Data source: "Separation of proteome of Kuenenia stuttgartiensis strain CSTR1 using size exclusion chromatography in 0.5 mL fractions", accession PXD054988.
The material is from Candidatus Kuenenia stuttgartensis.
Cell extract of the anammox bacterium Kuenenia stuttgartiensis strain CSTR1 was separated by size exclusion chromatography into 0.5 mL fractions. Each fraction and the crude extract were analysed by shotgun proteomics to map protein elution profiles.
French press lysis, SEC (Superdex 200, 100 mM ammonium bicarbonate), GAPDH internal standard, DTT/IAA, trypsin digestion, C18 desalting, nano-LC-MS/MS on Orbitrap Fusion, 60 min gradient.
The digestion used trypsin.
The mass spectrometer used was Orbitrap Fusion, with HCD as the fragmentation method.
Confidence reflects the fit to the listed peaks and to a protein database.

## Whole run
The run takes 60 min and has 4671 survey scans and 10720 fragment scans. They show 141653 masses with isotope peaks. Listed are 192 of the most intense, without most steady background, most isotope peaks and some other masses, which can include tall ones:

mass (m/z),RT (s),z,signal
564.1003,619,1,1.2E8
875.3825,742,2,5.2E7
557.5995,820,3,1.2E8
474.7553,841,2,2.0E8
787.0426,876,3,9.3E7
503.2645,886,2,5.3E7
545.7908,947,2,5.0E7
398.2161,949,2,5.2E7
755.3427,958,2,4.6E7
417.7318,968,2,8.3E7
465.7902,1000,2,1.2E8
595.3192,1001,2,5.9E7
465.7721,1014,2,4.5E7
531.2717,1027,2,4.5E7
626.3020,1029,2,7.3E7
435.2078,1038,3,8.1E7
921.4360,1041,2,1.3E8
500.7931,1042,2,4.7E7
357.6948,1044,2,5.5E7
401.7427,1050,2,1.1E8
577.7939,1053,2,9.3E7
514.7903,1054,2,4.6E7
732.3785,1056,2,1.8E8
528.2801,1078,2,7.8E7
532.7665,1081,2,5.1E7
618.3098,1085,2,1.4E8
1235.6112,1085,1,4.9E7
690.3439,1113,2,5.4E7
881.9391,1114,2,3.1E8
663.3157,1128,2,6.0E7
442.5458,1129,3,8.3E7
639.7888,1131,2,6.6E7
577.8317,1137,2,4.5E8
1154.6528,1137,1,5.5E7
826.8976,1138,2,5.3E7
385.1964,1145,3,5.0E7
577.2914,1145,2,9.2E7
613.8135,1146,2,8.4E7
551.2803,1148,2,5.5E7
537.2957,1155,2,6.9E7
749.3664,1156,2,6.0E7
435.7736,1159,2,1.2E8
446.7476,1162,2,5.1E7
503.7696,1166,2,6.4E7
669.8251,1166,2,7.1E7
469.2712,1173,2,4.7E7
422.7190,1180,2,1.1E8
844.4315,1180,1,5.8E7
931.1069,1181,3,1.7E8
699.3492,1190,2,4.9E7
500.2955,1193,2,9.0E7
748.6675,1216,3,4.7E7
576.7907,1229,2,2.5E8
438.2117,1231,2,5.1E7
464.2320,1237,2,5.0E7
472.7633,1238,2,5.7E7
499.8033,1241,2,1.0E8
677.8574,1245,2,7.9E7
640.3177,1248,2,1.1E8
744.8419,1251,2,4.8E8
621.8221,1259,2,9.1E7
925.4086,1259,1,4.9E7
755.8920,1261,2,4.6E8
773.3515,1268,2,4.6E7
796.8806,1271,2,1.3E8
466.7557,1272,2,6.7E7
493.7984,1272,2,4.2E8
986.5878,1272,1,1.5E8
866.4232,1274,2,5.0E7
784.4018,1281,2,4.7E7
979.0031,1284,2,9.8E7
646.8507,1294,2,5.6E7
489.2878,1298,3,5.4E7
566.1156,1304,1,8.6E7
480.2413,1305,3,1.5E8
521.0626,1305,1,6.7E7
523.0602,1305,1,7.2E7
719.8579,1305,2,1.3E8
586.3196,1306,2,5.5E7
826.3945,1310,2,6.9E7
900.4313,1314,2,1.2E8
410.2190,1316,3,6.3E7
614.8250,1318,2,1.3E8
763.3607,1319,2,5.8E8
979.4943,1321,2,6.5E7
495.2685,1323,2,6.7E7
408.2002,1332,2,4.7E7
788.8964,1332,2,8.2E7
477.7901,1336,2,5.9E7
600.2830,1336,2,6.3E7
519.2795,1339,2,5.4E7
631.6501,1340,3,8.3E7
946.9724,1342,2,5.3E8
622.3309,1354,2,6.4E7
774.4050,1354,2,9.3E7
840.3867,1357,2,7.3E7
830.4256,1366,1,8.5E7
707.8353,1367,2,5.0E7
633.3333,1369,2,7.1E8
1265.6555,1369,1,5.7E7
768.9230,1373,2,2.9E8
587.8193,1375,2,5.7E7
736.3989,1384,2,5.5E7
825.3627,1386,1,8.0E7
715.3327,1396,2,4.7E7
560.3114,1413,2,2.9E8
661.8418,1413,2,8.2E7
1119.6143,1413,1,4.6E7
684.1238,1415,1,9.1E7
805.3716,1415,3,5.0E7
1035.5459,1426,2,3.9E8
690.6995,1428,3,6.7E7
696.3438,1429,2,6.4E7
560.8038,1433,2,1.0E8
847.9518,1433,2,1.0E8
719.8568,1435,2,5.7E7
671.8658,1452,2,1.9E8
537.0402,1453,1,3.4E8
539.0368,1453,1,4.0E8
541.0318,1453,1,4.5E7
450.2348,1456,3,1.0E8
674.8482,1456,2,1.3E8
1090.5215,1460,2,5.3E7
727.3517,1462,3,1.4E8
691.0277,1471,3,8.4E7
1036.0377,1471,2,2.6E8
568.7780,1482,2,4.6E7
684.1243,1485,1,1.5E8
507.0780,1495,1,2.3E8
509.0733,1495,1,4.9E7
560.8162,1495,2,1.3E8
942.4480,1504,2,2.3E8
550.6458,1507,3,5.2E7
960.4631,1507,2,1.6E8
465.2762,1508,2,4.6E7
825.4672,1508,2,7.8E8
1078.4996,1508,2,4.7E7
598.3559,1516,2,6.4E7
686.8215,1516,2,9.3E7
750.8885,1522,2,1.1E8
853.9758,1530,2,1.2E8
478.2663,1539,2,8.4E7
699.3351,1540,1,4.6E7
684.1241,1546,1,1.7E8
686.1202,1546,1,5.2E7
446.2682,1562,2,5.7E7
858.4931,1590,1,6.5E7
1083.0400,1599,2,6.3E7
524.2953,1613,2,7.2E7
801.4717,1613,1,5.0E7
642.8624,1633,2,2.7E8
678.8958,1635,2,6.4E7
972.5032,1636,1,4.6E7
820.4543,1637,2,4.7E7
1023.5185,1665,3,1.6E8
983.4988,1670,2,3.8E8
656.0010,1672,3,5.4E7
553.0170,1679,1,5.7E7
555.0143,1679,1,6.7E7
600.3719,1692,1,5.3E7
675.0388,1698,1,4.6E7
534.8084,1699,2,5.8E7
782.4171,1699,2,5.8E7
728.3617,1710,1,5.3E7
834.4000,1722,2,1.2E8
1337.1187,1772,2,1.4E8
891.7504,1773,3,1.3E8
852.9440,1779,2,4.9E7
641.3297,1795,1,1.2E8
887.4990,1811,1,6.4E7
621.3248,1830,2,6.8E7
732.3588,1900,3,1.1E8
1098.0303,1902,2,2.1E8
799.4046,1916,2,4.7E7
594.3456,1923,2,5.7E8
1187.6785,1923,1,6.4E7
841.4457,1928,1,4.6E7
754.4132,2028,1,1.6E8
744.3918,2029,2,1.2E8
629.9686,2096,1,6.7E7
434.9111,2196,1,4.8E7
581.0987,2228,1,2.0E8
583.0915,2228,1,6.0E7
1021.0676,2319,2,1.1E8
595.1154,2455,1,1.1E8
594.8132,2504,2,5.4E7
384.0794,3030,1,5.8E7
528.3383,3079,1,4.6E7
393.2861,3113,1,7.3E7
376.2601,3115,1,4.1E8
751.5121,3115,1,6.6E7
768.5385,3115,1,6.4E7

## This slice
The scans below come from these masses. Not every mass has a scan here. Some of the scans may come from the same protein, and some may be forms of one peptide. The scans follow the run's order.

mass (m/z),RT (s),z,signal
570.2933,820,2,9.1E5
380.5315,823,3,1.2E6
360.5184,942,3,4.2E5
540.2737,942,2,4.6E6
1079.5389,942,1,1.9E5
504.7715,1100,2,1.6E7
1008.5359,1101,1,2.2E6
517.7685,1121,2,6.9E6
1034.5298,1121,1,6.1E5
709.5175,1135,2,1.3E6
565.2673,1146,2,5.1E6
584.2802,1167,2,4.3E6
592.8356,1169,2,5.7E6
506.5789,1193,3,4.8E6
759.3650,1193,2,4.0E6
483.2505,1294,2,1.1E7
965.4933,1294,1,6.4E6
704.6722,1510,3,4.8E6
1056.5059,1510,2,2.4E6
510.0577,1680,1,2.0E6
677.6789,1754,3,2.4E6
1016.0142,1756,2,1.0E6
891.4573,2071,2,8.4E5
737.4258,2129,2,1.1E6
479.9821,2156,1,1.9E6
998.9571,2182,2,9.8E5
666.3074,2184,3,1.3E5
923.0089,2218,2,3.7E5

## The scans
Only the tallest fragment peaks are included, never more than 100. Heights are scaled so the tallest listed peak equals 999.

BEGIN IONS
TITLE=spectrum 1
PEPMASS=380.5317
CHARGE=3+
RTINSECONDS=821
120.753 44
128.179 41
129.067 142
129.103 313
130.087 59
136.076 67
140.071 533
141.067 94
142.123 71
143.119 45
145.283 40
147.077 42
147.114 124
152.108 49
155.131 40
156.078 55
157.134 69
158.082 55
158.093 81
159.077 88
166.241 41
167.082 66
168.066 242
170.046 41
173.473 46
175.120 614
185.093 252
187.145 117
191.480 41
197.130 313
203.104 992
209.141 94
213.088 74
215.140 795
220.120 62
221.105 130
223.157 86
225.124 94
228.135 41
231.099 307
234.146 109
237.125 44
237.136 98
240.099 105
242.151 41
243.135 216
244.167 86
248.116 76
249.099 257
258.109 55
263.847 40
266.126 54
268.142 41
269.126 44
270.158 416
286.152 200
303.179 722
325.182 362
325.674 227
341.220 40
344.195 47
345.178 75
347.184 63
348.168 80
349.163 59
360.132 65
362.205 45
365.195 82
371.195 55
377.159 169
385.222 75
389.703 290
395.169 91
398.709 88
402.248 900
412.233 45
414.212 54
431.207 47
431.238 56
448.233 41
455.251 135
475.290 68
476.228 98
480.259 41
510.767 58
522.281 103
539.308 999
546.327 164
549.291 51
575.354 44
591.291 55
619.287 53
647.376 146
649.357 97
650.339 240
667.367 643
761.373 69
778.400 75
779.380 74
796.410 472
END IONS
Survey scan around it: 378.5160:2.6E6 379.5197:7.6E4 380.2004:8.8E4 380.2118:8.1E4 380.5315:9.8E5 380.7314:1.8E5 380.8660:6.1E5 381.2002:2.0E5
Identified fragments: 175.120 y1; 303.179 y2; 402.248 y3; 539.308 y4; 270.158 y4 2+; 667.367 y5; 796.410 y6; 398.709 y6 2+; 455.251 y7 2+; 231.099 b2; 158.093 y1-NH3; 286.152 y2-NH3; 385.222 y3-NH3; 522.281 y4-NH3; 650.339 y5-NH3; 325.674 y5-NH3 2+; 778.400 y6-H2O; 779.380 y6-NH3; 389.703 y6-H2O 2+; 510.767 y8-H2O 2+; 213.088 b2-H2O; 203.104 a2; 209.141 HV-CO internal; 215.140 EL-CO internal; 225.124 EL-H2O internal; 228.135 VQ internal; 237.136 HV internal; 240.099 EQ-H2O internal; 243.135 EL internal; 258.109 EQ internal; 266.126 QH internal; 365.195 QHV internal; 371.195 LEQ internal; 377.159 EQH-H2O internal; 395.169 EQH internal
Candidates, best first:
- TELEQHVQR (prob. 0.99)

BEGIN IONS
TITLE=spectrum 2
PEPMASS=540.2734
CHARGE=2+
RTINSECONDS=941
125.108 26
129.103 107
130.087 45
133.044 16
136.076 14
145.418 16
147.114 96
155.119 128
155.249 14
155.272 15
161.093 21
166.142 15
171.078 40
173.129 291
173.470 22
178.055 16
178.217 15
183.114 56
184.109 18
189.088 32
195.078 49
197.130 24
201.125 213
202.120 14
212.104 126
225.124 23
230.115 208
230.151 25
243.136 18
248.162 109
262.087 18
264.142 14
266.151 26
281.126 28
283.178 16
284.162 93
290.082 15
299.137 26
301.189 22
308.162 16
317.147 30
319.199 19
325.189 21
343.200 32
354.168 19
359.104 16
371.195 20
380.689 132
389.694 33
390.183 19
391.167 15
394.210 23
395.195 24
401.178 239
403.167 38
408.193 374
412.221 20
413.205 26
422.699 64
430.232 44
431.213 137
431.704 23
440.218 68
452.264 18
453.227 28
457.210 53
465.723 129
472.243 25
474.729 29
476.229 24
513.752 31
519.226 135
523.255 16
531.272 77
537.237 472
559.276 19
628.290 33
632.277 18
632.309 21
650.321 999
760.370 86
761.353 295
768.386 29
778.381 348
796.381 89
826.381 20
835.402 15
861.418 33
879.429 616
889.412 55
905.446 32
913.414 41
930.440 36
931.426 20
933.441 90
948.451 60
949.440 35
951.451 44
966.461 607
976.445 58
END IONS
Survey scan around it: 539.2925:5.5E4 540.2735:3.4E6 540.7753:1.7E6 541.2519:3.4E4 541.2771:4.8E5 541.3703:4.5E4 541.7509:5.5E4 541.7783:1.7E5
Identified fragments: 147.114 y1; 248.162 y2; 408.193 y3; 537.237 y4; 650.321 y5; 778.381 y6; 389.694 y6 2+; 879.429 y7; 440.218 y7 2+; 966.461 y8; 201.125 b2; 430.232 b4; 933.441 b8; 129.103 y1-H2O; 130.087 y1-NH3; 230.151 y2-H2O; 390.183 y3-H2O; 391.167 y3-NH3; 519.226 y4-H2O; 632.309 y5-H2O; 317.147 y5-NH3 2+; 760.370 y6-H2O; 761.353 y6-NH3; 380.689 y6-H2O 2+; 861.418 y7-H2O; 431.213 y7-H2O 2+; 431.704 y7-NH3 2+; 948.451 y8-H2O; 949.440 y8-NH3; 474.729 y8-H2O 2+; 183.114 b2-H2O; 284.162 b3-H2O; 412.221 b4-H2O; 413.205 b4-NH3; 173.129 a2; 905.446 a8; 531.272 p-H2O 2+; 161.093 ST-CO internal; 171.078 ST-H2O internal; 189.088 ST internal; 202.120 TQ-CO internal; 212.104 TQ-H2O internal; 225.124 LE-H2O internal; 230.115 TQ internal; 243.136 LE internal; 262.087 C(+57.02)T internal; 290.082 EC(+57.02) internal; 325.189 TQL-H2O internal; 343.200 TQL internal; 371.195 QLE internal; 403.167 LEC(+57.02) internal; 472.243 TQLE internal; 133.044 imm C(cam)
Candidates, best first:
- LSTQLEC(+57.02)TK (prob. 0.99)

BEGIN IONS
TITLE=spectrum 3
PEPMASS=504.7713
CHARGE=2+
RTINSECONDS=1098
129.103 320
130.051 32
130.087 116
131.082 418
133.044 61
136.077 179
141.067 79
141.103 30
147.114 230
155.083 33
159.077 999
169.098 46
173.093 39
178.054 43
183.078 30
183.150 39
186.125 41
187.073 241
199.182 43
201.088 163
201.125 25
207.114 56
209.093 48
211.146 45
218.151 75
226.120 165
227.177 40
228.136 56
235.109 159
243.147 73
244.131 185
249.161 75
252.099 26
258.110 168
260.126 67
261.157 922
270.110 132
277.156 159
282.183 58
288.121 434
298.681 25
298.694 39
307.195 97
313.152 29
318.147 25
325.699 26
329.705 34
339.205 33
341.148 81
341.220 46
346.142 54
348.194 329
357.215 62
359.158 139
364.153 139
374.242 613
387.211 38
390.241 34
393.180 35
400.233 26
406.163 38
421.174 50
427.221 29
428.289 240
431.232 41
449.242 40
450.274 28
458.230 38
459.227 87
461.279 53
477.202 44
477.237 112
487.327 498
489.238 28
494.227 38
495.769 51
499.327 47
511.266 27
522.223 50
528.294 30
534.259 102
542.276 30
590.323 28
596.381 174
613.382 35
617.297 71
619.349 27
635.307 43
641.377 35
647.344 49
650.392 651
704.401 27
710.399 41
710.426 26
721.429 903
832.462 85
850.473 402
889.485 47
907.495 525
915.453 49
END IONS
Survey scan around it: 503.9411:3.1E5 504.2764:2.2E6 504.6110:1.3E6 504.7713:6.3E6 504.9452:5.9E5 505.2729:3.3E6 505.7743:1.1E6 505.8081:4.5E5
Identified fragments: 147.114 y1; 261.157 y2; 374.242 y3; 487.327 y4; 650.392 y5; 325.699 y5 2+; 721.429 y6; 850.473 y7; 907.495 y8; 159.077 b2; 288.121 b3; 359.158 b4; 522.223 b5; 635.307 b6; 129.103 y1-H2O; 130.087 y1-NH3; 243.147 y2-H2O; 244.131 y2-NH3; 357.215 y3-NH3; 704.401 y6-NH3; 832.462 y7-H2O; 889.485 y8-H2O; 141.067 b2-H2O; 270.110 b3-H2O; 341.148 b4-H2O; 617.297 b6-H2O; 131.082 a2; 260.126 a3; 494.227 a5; 495.769 p-H2O 2+; 173.093 EA-CO internal; 183.078 EA-H2O internal; 187.073 GE internal; 199.182 LI-CO internal; 201.088 EA internal; 207.114 AY-CO internal; 227.177 LI internal; 228.136 IN internal; 235.109 AY internal; 249.161 YL-CO internal; 258.110 GEA internal; 277.156 YL internal; 341.220 LIN internal; 346.142 EAY-H2O internal; 348.194 AYL internal; 364.153 EAY internal; 390.241 YLI internal; 421.174 GEAY internal; 461.279 AYLI internal; 477.237 EAYL internal; 136.077 imm Y
Candidates, best first:
- TGEAYLINK (prob. 0.99)

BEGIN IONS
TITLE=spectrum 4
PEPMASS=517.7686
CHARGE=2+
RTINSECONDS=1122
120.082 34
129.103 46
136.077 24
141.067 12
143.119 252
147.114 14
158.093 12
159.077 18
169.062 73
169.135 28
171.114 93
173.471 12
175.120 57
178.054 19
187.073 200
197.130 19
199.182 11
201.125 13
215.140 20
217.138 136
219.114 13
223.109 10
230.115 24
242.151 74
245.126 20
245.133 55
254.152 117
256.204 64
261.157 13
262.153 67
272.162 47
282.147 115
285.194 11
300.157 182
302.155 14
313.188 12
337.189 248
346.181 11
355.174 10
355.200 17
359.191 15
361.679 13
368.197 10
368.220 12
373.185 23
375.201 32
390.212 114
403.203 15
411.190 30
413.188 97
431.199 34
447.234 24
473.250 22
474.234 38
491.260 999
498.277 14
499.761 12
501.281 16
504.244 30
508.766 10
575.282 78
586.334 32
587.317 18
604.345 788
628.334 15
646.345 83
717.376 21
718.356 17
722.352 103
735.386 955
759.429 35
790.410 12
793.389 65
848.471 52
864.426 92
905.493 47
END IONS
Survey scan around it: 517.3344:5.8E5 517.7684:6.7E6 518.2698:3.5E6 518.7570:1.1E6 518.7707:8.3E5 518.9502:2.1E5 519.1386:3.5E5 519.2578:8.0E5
Identified fragments: 175.120 y1; 262.153 y2; 390.212 y3; 491.260 y4; 604.345 y5; 735.386 y6; 368.197 y6 2+; 848.471 y7; 905.493 y8; 187.073 b2; 300.157 b3; 431.199 b4; 158.093 y1-NH3; 245.126 y2-NH3; 373.185 y3-NH3; 473.250 y4-H2O; 474.234 y4-NH3; 586.334 y5-H2O; 587.317 y5-NH3; 717.376 y6-H2O; 718.356 y6-NH3; 359.191 y6-H2O 2+; 169.062 b2-H2O; 282.147 b3-H2O; 413.188 b4-H2O; 159.077 a2; 272.162 a3; 403.203 a4; 508.766 p-H2O 2+; 143.119 GI-CO internal; 171.114 GI internal; 197.130 IT-H2O internal; 215.140 IT internal; 217.138 IM-CO internal; 230.115 TQ internal; 245.133 IM internal; 302.155 GIM internal; 346.181 MIT internal
Candidates, best first:
- EGIMITQSR (prob. 0.99)

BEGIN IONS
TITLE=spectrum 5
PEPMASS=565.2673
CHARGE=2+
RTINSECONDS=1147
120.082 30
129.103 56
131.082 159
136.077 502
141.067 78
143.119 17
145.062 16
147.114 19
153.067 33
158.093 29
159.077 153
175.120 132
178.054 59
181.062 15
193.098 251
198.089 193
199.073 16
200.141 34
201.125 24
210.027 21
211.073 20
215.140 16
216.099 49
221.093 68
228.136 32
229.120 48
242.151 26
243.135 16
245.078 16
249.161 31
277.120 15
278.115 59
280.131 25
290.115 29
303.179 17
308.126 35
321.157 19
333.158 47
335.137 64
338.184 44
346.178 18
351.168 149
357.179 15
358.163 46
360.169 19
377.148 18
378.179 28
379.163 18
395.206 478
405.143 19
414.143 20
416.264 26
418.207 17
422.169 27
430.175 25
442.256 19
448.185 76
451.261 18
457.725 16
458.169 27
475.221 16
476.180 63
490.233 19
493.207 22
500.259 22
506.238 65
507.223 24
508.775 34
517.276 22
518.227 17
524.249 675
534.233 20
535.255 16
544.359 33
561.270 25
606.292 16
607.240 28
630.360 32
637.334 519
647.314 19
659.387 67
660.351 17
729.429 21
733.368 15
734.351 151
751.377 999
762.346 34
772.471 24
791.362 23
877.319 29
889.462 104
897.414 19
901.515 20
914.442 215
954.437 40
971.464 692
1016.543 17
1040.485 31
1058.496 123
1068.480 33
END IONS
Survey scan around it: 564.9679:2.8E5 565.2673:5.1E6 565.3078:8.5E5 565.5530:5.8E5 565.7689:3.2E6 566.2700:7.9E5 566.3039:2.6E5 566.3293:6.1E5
Identified fragments: 175.120 y1; 338.184 y2; 395.206 y3; 524.249 y4; 637.334 y5; 751.377 y6; 914.442 y7; 457.725 y7 2+; 971.464 y8; 1058.496 y9; 159.077 b2; 216.099 b3; 379.163 b4; 493.207 b5; 606.292 b6; 158.093 y1-NH3; 321.157 y2-NH3; 378.179 y3-NH3; 506.238 y4-H2O; 507.223 y4-NH3; 733.368 y6-H2O; 734.351 y6-NH3; 897.414 y7-NH3; 954.437 y8-NH3; 1040.485 y9-H2O; 141.067 b2-H2O; 198.089 b3-H2O; 476.180 b5-NH3; 131.082 a2; 351.168 a4; 145.062 SG internal; 193.098 GY-CO internal; 200.141 NL-CO internal; 215.140 LE-CO internal; 221.093 GY internal; 228.136 NL internal; 243.135 LE internal; 278.115 YN internal; 290.115 SGY-H2O internal; 308.126 SGY internal; 335.137 GYN internal; 357.179 NLE internal; 422.169 SGYN internal; 136.077 imm Y
Candidates, best first:
- ASGYNLEGYR (prob. 0.99)

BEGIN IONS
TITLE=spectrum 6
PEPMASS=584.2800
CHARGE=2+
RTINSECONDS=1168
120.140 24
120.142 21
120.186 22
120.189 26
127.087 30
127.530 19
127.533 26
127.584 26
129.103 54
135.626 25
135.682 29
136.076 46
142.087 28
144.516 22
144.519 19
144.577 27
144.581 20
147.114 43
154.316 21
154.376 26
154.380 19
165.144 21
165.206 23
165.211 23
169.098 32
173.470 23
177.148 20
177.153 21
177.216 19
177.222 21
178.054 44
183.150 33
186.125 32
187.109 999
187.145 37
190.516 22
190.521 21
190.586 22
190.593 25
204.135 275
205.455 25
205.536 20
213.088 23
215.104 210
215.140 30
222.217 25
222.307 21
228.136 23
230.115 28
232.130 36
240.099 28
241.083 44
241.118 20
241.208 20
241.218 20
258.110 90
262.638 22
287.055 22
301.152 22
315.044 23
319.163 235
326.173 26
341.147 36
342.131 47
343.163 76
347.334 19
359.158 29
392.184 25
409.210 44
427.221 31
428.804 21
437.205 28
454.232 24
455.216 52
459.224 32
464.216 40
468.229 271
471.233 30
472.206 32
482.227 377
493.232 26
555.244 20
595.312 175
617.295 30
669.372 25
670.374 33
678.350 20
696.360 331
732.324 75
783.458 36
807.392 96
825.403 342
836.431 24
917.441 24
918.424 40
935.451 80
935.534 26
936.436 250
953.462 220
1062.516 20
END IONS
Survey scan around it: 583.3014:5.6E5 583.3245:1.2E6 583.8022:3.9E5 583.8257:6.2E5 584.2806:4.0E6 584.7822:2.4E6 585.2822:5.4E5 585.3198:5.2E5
Identified fragments: 147.114 y1; 204.135 y2; 319.163 y3; 482.227 y4; 595.312 y5; 696.360 y6; 825.403 y7; 953.462 y8; 215.104 b2; 343.163 b3; 472.206 b4; 129.103 y1-H2O; 186.125 y2-H2O; 301.152 y3-H2O; 464.216 y4-H2O; 678.350 y6-H2O; 807.392 y7-H2O; 935.451 y8-H2O; 936.436 y8-NH3; 468.229 y8-H2O 2+; 555.244 b5-H2O; 187.109 a2; 187.145 TL-CO internal; 215.140 TL internal; 228.136 VQ internal; 230.115 QE-CO internal; 240.099 QE-H2O internal; 258.110 QE internal; 341.147 QET-H2O internal; 359.158 QET internal; 392.184 LYD internal; 493.232 TLYD internal; 136.076 imm Y
Candidates, best first:
- DVQETLYDGK (prob. 0.99)

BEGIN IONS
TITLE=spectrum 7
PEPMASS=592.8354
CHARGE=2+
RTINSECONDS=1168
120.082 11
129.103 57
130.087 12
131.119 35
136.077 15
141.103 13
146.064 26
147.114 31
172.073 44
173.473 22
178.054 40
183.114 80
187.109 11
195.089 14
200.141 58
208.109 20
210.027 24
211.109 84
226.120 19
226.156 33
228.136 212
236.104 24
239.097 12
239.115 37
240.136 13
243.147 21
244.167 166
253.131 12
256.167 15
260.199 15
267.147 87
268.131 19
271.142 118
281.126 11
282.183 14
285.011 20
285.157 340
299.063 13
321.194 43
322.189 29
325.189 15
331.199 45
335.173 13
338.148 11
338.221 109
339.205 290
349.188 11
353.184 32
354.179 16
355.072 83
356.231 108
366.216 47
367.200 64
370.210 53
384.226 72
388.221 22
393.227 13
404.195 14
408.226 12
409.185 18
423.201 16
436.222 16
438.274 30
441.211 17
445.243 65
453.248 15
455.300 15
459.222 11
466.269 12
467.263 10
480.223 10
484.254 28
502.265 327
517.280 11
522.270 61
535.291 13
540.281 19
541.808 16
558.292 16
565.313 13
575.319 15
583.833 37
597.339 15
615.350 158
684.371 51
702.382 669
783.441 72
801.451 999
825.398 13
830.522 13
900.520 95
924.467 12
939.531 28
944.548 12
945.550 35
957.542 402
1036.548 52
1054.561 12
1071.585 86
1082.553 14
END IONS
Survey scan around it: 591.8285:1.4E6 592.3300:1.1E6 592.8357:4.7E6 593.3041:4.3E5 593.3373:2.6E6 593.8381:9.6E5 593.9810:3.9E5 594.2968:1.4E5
Identified fragments: 147.114 y1; 244.167 y2; 331.199 y3; 388.221 y4; 445.243 y5; 502.265 y6; 615.350 y7; 702.382 y8; 801.451 y9; 900.520 y10; 957.542 y11; 1071.585 y12; 228.136 b2; 285.157 b3; 384.226 b4; 129.103 y1-H2O; 130.087 y1-NH3; 226.156 y2-H2O; 370.210 y4-H2O; 484.254 y6-H2O; 597.339 y7-H2O; 684.371 y8-H2O; 783.441 y9-H2O; 939.531 y11-H2O; 1054.561 y12-NH3; 211.109 b2-NH3; 267.147 b3-H2O; 268.131 b3-NH3; 366.216 b4-H2O; 367.200 b4-NH3; 466.269 b5-NH3; 200.141 a2; 356.231 a4; 583.833 p-H2O 2+; 172.073 NG internal; 187.109 VS internal; 256.167 GVV internal; 271.142 NGV internal
Candidates, best first:
- LNGVVSIGGGSPK (prob. 0.99)

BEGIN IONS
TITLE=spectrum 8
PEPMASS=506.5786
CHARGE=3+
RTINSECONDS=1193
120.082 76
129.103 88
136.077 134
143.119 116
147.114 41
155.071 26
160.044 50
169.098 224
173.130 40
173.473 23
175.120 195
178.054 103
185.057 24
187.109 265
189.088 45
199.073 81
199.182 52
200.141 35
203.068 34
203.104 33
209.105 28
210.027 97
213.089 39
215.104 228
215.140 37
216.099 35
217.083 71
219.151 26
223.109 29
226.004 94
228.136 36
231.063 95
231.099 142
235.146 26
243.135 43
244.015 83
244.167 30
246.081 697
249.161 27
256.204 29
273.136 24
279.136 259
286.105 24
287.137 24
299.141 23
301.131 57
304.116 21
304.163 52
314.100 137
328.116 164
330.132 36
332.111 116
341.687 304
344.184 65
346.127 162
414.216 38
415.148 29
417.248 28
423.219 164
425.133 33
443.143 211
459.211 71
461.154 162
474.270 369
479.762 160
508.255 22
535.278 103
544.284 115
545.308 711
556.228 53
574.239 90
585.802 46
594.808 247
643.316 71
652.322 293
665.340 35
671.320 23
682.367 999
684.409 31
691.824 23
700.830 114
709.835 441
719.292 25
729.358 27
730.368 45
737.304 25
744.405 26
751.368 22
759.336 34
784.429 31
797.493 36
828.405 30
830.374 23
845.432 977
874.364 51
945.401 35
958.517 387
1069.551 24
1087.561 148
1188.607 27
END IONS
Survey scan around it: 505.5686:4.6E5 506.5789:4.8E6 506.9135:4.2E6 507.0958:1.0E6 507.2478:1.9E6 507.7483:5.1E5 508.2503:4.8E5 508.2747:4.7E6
Identified fragments: 175.120 y1; 304.163 y2; 417.248 y3; 474.270 y4; 545.308 y5; 682.367 y6; 341.687 y6 2+; 845.432 y7; 423.219 y7 2+; 958.517 y8; 479.762 y8 2+; 1087.561 y9; 544.284 y9 2+; 1188.607 y10; 594.808 y10 2+; 652.322 y11 2+; 709.835 y12 2+; 215.104 b2; 330.132 b3; 287.137 y2-NH3; 665.340 y6-NH3; 828.405 y7-NH3; 414.216 y7-H2O 2+; 1069.551 y9-H2O; 535.278 y9-H2O 2+; 585.802 y10-H2O 2+; 643.316 y11-H2O 2+; 700.830 y12-H2O 2+; 187.109 a2; 189.088 DT-CO internal; 199.073 DT-H2O internal; 203.068 DD-CO internal; 203.104 TE-CO internal; 209.105 HA internal; 213.089 TE-H2O internal; 215.140 EL-CO internal; 217.083 DT internal; 231.063 DD internal; 231.099 TE internal; 243.135 EL internal; 273.136 YH-CO internal; 301.131 YH internal; 314.100 DDT-H2O internal; 328.116 DTE-H2O internal; 332.111 DDT internal; 344.184 TEL internal; 346.127 DTE internal; 459.211 DTEL internal; 461.154 DDTE internal; 136.077 imm Y
Candidates, best first:
- VDDTELYHAGIER (prob. 0.99)

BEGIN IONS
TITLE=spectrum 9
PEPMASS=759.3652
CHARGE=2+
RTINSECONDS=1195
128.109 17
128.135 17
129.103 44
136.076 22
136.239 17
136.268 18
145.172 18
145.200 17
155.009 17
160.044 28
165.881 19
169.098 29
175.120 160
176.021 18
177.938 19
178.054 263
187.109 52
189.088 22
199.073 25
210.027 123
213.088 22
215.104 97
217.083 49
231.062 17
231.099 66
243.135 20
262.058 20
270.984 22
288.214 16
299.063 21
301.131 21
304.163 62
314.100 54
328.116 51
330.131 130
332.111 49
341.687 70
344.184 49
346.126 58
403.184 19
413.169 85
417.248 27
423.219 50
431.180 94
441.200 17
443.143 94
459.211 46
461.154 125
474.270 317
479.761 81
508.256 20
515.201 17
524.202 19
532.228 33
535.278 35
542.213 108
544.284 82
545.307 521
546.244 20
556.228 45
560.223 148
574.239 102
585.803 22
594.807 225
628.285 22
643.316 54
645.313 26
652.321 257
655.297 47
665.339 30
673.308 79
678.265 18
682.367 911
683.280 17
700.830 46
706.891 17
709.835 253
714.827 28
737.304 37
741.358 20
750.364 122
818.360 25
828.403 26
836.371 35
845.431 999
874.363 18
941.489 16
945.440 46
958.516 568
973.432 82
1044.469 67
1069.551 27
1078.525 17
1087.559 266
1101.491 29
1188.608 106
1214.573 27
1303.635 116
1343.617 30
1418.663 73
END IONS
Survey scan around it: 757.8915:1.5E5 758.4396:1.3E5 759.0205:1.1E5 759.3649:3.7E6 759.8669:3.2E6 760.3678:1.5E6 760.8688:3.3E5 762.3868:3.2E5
The same neutral mass as scan 8, in a different charge state and at about the same time. The peaks in common include that scan's y8, y8 2+, y9, y9 2+, y10, y10 2+, y11 2+ and y12 2+.
Identified fragments: 175.120 y1; 304.163 y2; 417.248 y3; 474.270 y4; 545.307 y5; 682.367 y6; 341.687 y6 2+; 845.431 y7; 423.219 y7 2+; 958.516 y8; 479.761 y8 2+; 1087.559 y9; 544.284 y9 2+; 1188.608 y10; 594.807 y10 2+; 1303.635 y11; 652.321 y11 2+; 1418.663 y12; 709.835 y12 2+; 215.104 b2; 330.131 b3; 431.180 b4; 560.223 b5; 673.308 b6; 836.371 b7; 973.432 b8; 1044.469 b9; 1101.491 b10; 1214.573 b11; 1343.617 b12; 665.339 y6-NH3; 828.403 y7-NH3; 941.489 y8-NH3; 1069.551 y9-H2O; 535.278 y9-H2O 2+; 585.803 y10-H2O 2+; 643.316 y11-H2O 2+; 700.830 y12-H2O 2+; 413.169 b4-H2O; 542.213 b5-H2O; 655.297 b6-H2O; 818.360 b7-H2O; 187.109 a2; 403.184 a4; 532.228 a5; 645.313 a6; 945.440 a8; 750.364 p-H2O 2+; 189.088 DT-CO internal; 199.073 DT-H2O internal; 213.088 TE-H2O internal; 217.083 DT internal; 231.062 DD internal; 231.099 TE internal; 243.135 EL internal; 301.131 YH internal; 314.100 DDT-H2O internal; 328.116 DTE-H2O internal; 332.111 DDT internal; 344.184 TEL internal; 346.126 DTE internal; 459.211 DTEL internal; 461.154 DDTE internal; 136.076 imm Y
Candidates, best first:
- VDDTELYHAGIER (prob. 0.99)

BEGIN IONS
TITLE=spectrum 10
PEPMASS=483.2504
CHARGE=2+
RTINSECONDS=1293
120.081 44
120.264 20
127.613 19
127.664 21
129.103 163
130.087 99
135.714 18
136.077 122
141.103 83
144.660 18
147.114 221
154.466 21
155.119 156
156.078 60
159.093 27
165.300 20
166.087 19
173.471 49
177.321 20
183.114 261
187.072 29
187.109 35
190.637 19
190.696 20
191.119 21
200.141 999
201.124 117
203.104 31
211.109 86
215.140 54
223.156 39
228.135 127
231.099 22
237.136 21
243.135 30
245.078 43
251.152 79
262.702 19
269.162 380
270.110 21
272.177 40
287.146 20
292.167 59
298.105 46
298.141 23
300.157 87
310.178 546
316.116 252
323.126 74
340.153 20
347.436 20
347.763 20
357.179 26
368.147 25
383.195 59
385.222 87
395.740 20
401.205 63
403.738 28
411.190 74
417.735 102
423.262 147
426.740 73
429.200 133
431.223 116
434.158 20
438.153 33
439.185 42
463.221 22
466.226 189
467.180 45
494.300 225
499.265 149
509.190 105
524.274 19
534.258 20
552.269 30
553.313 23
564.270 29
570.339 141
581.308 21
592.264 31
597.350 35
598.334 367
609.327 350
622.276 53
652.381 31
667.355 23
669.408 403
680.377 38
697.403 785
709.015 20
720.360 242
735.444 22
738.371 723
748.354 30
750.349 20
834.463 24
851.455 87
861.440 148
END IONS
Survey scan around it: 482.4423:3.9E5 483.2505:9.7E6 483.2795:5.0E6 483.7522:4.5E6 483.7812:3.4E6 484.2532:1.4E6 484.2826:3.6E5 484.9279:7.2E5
Identified fragments: 147.114 y1; 310.178 y2; 423.262 y3; 494.300 y4; 609.327 y5; 738.371 y6; 851.455 y7; 228.135 b2; 357.179 b3; 129.103 y1-H2O; 130.087 y1-NH3; 292.167 y2-H2O; 720.360 y6-H2O; 211.109 b2-NH3; 340.153 b3-NH3; 200.141 a2; 298.105 EDA-H2O internal; 300.157 DAL internal; 316.116 EDA internal; 429.200 LEDA internal; 463.221 DALY internal; 136.077 imm Y
Candidates, best first:
- NLEDALYK (prob. 0.99)

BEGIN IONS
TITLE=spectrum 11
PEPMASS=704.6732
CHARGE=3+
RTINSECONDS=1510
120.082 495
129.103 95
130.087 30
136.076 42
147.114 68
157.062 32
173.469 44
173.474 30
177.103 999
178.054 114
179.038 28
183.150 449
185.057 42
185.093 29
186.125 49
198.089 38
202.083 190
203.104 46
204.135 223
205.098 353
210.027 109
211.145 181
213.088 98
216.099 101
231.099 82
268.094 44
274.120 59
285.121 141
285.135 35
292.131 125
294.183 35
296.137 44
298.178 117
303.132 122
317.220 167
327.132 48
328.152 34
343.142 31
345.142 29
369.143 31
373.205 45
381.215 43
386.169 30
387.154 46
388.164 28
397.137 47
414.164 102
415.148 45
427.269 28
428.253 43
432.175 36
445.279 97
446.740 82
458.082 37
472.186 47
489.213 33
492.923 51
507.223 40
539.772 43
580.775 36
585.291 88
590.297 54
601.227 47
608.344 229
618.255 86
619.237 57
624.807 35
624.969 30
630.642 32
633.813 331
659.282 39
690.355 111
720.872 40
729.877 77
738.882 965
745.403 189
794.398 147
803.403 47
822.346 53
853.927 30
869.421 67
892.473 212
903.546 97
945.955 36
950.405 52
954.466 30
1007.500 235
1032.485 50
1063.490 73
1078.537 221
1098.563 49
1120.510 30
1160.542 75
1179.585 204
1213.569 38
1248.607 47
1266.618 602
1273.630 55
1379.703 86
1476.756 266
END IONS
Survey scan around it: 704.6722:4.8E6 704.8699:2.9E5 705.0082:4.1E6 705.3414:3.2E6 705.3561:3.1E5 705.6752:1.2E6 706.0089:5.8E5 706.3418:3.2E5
Identified fragments: 147.114 y1; 204.135 y2; 317.220 y3; 445.279 y4; 608.344 y5; 745.403 y6; 373.205 y6 2+; 892.473 y7; 446.740 y7 2+; 1007.500 y8; 1078.537 y9; 539.772 y9 2+; 1179.585 y10; 590.297 y10 2+; 1266.618 y11; 633.813 y11 2+; 1379.703 y12; 690.355 y12 2+; 1476.756 y13; 738.882 y13 2+; 803.403 y14 2+; 853.927 y15 2+; 954.466 y17 2+; 205.098 b2; 292.131 b3; 507.223 b5; 129.103 y1-H2O; 130.087 y1-NH3; 186.125 y2-H2O; 427.269 y4-H2O; 428.253 y4-NH3; 1248.607 y11-H2O; 624.807 y11-H2O 2+; 729.877 y13-H2O 2+; 794.398 y14-H2O 2+; 274.120 b3-H2O; 388.164 b4-H2O; 489.213 b5-H2O; 618.255 b6-H2O; 619.237 b6-NH3; 177.103 a2; 183.150 PI-CO internal; 198.089 NT-H2O internal; 202.083 SN internal; 203.104 TE-CO internal; 211.145 PI internal; 213.088 TE-H2O internal; 216.099 NT internal; 231.099 TE internal; 285.121 SNT-H2O internal; 285.135 FH internal; 298.178 PIS internal; 303.132 SNT internal; 327.132 NTE-H2O internal; 328.152 TEP internal; 345.142 NTE internal; 432.175 SNTE internal; 585.291 PISTAD internal; 120.082 imm F; 136.076 imm Y
Candidates, best first:
- GFSNTEPISTADFHYQLGK (prob. 0.99)

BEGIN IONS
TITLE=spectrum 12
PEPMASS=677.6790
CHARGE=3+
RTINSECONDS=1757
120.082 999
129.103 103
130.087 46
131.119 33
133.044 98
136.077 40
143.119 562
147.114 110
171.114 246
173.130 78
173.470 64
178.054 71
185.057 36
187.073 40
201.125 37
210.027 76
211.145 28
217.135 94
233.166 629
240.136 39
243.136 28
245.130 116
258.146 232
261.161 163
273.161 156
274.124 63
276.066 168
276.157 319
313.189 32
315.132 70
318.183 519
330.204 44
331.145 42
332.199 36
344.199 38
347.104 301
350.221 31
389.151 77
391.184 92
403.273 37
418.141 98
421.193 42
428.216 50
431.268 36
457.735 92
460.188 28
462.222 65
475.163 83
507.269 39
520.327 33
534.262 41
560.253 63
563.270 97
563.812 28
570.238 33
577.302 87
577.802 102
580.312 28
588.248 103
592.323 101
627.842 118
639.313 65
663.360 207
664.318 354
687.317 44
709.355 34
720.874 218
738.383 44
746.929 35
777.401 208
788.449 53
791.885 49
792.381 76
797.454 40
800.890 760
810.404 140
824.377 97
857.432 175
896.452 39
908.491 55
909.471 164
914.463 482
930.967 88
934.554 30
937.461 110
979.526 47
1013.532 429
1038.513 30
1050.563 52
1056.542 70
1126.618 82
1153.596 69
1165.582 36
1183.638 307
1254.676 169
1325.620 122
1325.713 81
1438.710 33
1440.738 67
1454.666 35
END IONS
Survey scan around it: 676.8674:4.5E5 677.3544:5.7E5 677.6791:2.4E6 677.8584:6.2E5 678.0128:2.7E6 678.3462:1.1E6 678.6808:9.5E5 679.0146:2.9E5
Identified fragments: 147.114 y1; 276.157 y2; 391.184 y3; 462.222 y4; 563.270 y5; 664.318 y6; 777.401 y7; 914.463 y8; 457.735 y8 2+; 1013.532 y9; 507.269 y9 2+; 1126.618 y10; 563.812 y10 2+; 1183.638 y11; 592.323 y11 2+; 1254.676 y12; 627.842 y12 2+; 1325.713 y13; 663.360 y13 2+; 1440.738 y14; 720.874 y14 2+; 800.890 y15 2+; 857.432 y16 2+; 930.967 y17 2+; 171.114 b2; 318.183 b3; 431.268 b4; 129.103 y1-H2O; 130.087 y1-NH3; 258.146 y2-H2O; 896.452 y8-H2O; 791.885 y15-H2O 2+; 792.381 y15-NH3 2+; 143.119 a2; 403.273 a4; 187.073 DA internal; 233.166 IF-CO internal; 261.161 IF internal; 274.124 IC(+57.02) internal; 276.066 C(+57.02)D internal; 313.189 AAGI internal; 315.132 DAAG internal; 347.104 C(+57.02)DA internal; 350.221 IVH internal; 389.151 IC(+57.02)D internal; 418.141 C(+57.02)DAA internal; 421.193 FIC(+57.02) internal; 460.188 IC(+57.02)DA internal; 120.082 imm F; 133.044 imm C(cam)
Candidates, best first:
- GIFIC(+57.02)DAAGIVHITTADEK (prob. 0.99)

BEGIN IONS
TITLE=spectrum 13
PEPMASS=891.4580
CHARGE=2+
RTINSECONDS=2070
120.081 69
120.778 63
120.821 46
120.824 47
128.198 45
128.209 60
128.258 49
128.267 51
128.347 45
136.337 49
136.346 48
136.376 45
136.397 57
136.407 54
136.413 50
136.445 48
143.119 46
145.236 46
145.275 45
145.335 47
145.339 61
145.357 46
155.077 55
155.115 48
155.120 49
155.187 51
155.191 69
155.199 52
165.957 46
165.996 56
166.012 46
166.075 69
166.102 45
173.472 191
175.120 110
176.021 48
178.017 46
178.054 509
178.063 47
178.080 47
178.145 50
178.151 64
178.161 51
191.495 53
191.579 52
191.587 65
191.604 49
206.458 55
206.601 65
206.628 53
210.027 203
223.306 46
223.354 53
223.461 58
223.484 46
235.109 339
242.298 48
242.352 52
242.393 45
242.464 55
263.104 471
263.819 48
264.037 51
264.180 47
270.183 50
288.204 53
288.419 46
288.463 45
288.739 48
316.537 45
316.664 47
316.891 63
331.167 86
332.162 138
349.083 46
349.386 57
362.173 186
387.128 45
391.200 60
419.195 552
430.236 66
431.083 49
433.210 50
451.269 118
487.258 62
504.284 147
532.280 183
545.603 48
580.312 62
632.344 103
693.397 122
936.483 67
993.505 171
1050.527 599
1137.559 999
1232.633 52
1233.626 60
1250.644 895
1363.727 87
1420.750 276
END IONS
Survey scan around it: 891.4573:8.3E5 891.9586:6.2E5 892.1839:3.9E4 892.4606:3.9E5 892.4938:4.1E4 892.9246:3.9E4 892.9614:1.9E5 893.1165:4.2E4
Identified fragments: 175.120 y1; 288.204 y2; 451.269 y3; 580.312 y4; 693.397 y5; 936.483 y7; 993.505 y8; 1050.527 y9; 1137.559 y10; 1250.644 y11; 1363.727 y12; 1420.750 y13; 263.104 b2; 362.173 b3; 419.195 b4; 532.280 b5; 1232.633 y11-H2O; 1233.626 y11-NH3; 235.109 a2; 391.200 a4; 504.284 a5; 270.183 VGI internal; 120.081 imm F
Candidates, best first:
- DFVGILSGGNELEYLR (prob. 0.99)

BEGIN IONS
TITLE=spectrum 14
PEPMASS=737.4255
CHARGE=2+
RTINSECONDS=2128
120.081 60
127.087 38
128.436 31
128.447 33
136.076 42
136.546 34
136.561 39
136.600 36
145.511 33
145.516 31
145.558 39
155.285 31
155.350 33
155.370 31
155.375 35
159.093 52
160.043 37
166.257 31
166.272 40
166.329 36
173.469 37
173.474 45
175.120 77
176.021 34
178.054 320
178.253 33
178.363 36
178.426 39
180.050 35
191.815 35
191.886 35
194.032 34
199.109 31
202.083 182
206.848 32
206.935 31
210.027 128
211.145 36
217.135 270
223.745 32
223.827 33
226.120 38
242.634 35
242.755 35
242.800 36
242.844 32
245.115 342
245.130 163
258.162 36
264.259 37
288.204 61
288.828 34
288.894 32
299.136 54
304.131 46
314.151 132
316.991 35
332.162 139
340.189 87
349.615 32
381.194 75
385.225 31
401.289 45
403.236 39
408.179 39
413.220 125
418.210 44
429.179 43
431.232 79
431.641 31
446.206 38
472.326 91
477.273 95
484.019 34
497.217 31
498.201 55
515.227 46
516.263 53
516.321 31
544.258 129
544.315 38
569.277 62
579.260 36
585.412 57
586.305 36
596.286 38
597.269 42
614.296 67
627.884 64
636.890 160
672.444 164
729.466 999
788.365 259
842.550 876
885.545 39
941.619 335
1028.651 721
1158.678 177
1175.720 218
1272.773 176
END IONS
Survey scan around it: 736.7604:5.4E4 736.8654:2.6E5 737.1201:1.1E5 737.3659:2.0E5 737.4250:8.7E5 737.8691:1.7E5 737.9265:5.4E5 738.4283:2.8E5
Identified fragments: 175.120 y1; 288.204 y2; 401.289 y3; 472.326 y4; 585.412 y5; 672.444 y6; 729.466 y7; 842.550 y8; 941.619 y9; 1028.651 y10; 1175.720 y11; 1272.773 y12; 636.890 y12 2+; 202.083 b2; 299.136 b3; 446.206 b4; 627.884 y12-H2O 2+; 429.179 b4-NH3; 515.227 b5-H2O; 614.296 b6-H2O; 418.210 a4; 217.135 PF-CO internal; 245.130 PF internal; 314.151 PFS-H2O internal; 332.162 PFS internal; 431.232 PFSV internal; 544.315 PFSVL internal; 120.081 imm F
Candidates, best first:
- SNPFSVLGSIAILR (prob. 0.99)

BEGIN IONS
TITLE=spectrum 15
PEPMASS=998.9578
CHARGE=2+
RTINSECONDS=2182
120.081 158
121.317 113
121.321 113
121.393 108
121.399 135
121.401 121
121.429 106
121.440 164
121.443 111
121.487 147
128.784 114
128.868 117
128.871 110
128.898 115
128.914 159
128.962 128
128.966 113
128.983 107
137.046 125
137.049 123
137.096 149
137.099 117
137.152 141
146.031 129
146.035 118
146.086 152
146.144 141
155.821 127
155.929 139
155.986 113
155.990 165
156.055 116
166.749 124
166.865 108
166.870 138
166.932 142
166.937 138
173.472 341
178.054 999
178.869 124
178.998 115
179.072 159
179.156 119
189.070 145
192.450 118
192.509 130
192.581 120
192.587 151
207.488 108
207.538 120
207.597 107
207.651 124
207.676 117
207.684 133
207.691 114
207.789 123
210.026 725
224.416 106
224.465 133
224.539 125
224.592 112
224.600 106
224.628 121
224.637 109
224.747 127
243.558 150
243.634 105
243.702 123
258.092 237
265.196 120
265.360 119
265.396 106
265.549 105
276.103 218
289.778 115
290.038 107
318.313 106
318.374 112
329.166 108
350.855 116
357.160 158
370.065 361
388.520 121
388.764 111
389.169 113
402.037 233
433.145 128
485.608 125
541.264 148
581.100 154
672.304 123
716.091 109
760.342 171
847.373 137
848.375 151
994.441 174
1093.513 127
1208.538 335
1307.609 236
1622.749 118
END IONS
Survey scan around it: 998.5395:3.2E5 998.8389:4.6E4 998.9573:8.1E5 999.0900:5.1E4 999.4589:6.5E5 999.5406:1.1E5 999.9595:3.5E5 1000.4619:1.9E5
Identified fragments: 760.342 y8; 847.373 y9; 994.441 y10; 1093.513 y11; 1208.538 y12; 1307.609 y13; 1622.749 y16; 189.070 b2; 276.103 b3; 258.092 b3-H2O; 357.160 b4-H2O; 672.304 b7-H2O; 120.081 imm F
Candidates, best first:
- GMSVSDLVDVFSHSGAFNAG (prob. 0.90)

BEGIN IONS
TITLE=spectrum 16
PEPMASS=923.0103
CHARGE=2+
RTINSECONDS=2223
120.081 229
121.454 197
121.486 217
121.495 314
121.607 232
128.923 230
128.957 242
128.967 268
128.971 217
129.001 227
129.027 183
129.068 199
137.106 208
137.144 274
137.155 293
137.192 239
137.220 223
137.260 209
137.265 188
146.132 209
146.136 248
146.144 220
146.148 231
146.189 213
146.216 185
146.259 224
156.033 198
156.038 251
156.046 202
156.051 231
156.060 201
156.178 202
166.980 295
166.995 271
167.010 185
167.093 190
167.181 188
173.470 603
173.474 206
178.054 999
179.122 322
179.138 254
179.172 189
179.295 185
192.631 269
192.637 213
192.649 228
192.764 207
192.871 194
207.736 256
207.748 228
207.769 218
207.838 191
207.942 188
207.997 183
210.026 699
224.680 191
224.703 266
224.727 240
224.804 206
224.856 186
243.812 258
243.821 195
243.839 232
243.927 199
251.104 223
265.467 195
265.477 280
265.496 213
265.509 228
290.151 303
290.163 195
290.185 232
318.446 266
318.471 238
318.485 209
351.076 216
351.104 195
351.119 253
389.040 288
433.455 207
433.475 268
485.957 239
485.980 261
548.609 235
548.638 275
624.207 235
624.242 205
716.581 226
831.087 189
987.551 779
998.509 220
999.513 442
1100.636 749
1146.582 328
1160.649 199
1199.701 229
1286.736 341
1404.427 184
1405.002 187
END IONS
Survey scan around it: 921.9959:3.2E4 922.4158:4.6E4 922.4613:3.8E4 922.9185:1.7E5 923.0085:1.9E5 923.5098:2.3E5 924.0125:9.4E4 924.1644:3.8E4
Identified fragments: 987.551 y9; 1100.636 y10; 1199.701 y11; 1286.736 y12; 120.081 imm F
Candidates, best first:
- ISNPFSVLGSIAILREE (prob. 0.70)
- something unlisted (prob. 0.30)

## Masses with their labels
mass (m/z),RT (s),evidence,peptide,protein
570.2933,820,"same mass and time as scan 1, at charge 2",TELEQHVQR,Putative membrane protein (A0A2C9CJ30)
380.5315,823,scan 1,TELEQHVQR,Putative membrane protein (A0A2C9CJ30)
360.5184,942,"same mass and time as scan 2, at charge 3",LSTQLEC(+57.02)TK,Putative membrane protein (A0A2C9CJ30)
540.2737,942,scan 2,LSTQLEC(+57.02)TK,Putative membrane protein (A0A2C9CJ30)
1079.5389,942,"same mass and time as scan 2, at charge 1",LSTQLEC(+57.02)TK,Putative membrane protein (A0A2C9CJ30)
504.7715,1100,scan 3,TGEAYLINK,Putative membrane protein (A0A2C9CJ30)
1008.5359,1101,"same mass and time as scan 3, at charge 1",TGEAYLINK,Putative membrane protein (A0A2C9CJ30)
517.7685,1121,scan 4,EGIMITQSR,Putative membrane protein (A0A2C9CJ30)
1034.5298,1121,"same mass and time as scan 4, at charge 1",EGIMITQSR,Putative membrane protein (A0A2C9CJ30)
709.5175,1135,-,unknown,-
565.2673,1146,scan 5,ASGYNLEGYR,Putative membrane protein (A0A2C9CJ30)
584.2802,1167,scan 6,DVQETLYDGK,Putative membrane protein (A0A2C9CJ30)
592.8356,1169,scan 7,LNGVVSIGGGSPK,dys-1
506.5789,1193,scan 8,VDDTELYHAGIER,dys-1
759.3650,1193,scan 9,VDDTELYHAGIER,dys-1
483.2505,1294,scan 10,NLEDALYK,Putative membrane protein (A0A2C9CJ30)
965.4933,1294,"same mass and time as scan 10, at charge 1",NLEDALYK,Putative membrane protein (A0A2C9CJ30)
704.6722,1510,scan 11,GFSNTEPISTADFHYQLGK,dys-1
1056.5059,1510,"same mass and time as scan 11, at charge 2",GFSNTEPISTADFHYQLGK,dys-1
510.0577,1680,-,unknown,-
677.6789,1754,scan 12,GIFIC(+57.02)DAAGIVHITTADEK,Putative membrane protein (A0A2C9CJ30)
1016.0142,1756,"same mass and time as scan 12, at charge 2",GIFIC(+57.02)DAAGIVHITTADEK,Putative membrane protein (A0A2C9CJ30)
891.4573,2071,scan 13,DFVGILSGGNELEYLR,Putative membrane protein (A0A2C9CJ30)
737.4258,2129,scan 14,SNPFSVLGSIAILR,Putative membrane protein (A0A2C9CJ30)
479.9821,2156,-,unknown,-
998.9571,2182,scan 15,GMSVSDLVDVFSHSGAFNAG,dys-1
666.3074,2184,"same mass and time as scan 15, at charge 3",GMSVSDLVDVFSHSGAFNAG,dys-1
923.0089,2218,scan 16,ISNPFSVLGSIAILREE (uncertain),"Putative membrane protein (A0A2C9CJ30), if the peptide is right"

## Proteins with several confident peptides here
- Scans 1, 2, 3, 4, 5, 6, 10, 12, 13 and 14: 10 peptides of Putative membrane protein (KsCSTR_37710, A0A2C9CJ30, Kuenenia stuttgartiensis). These scans cover residues 37-53, 87-111, 118-136, 151-160, 220-237, 276-285 and 400-413 of its 454 residues. Scan 16 may belong here too.
- Scans 7, 8, 9, 11 and 15: 4 peptides of Deoxyhypusine synthase-like protein (dys-1, Q1Q3T5, Kuenenia stuttgartiensis). These scans cover residues 31-50, 124-136, 160-178 and 246-258 of its 364 residues.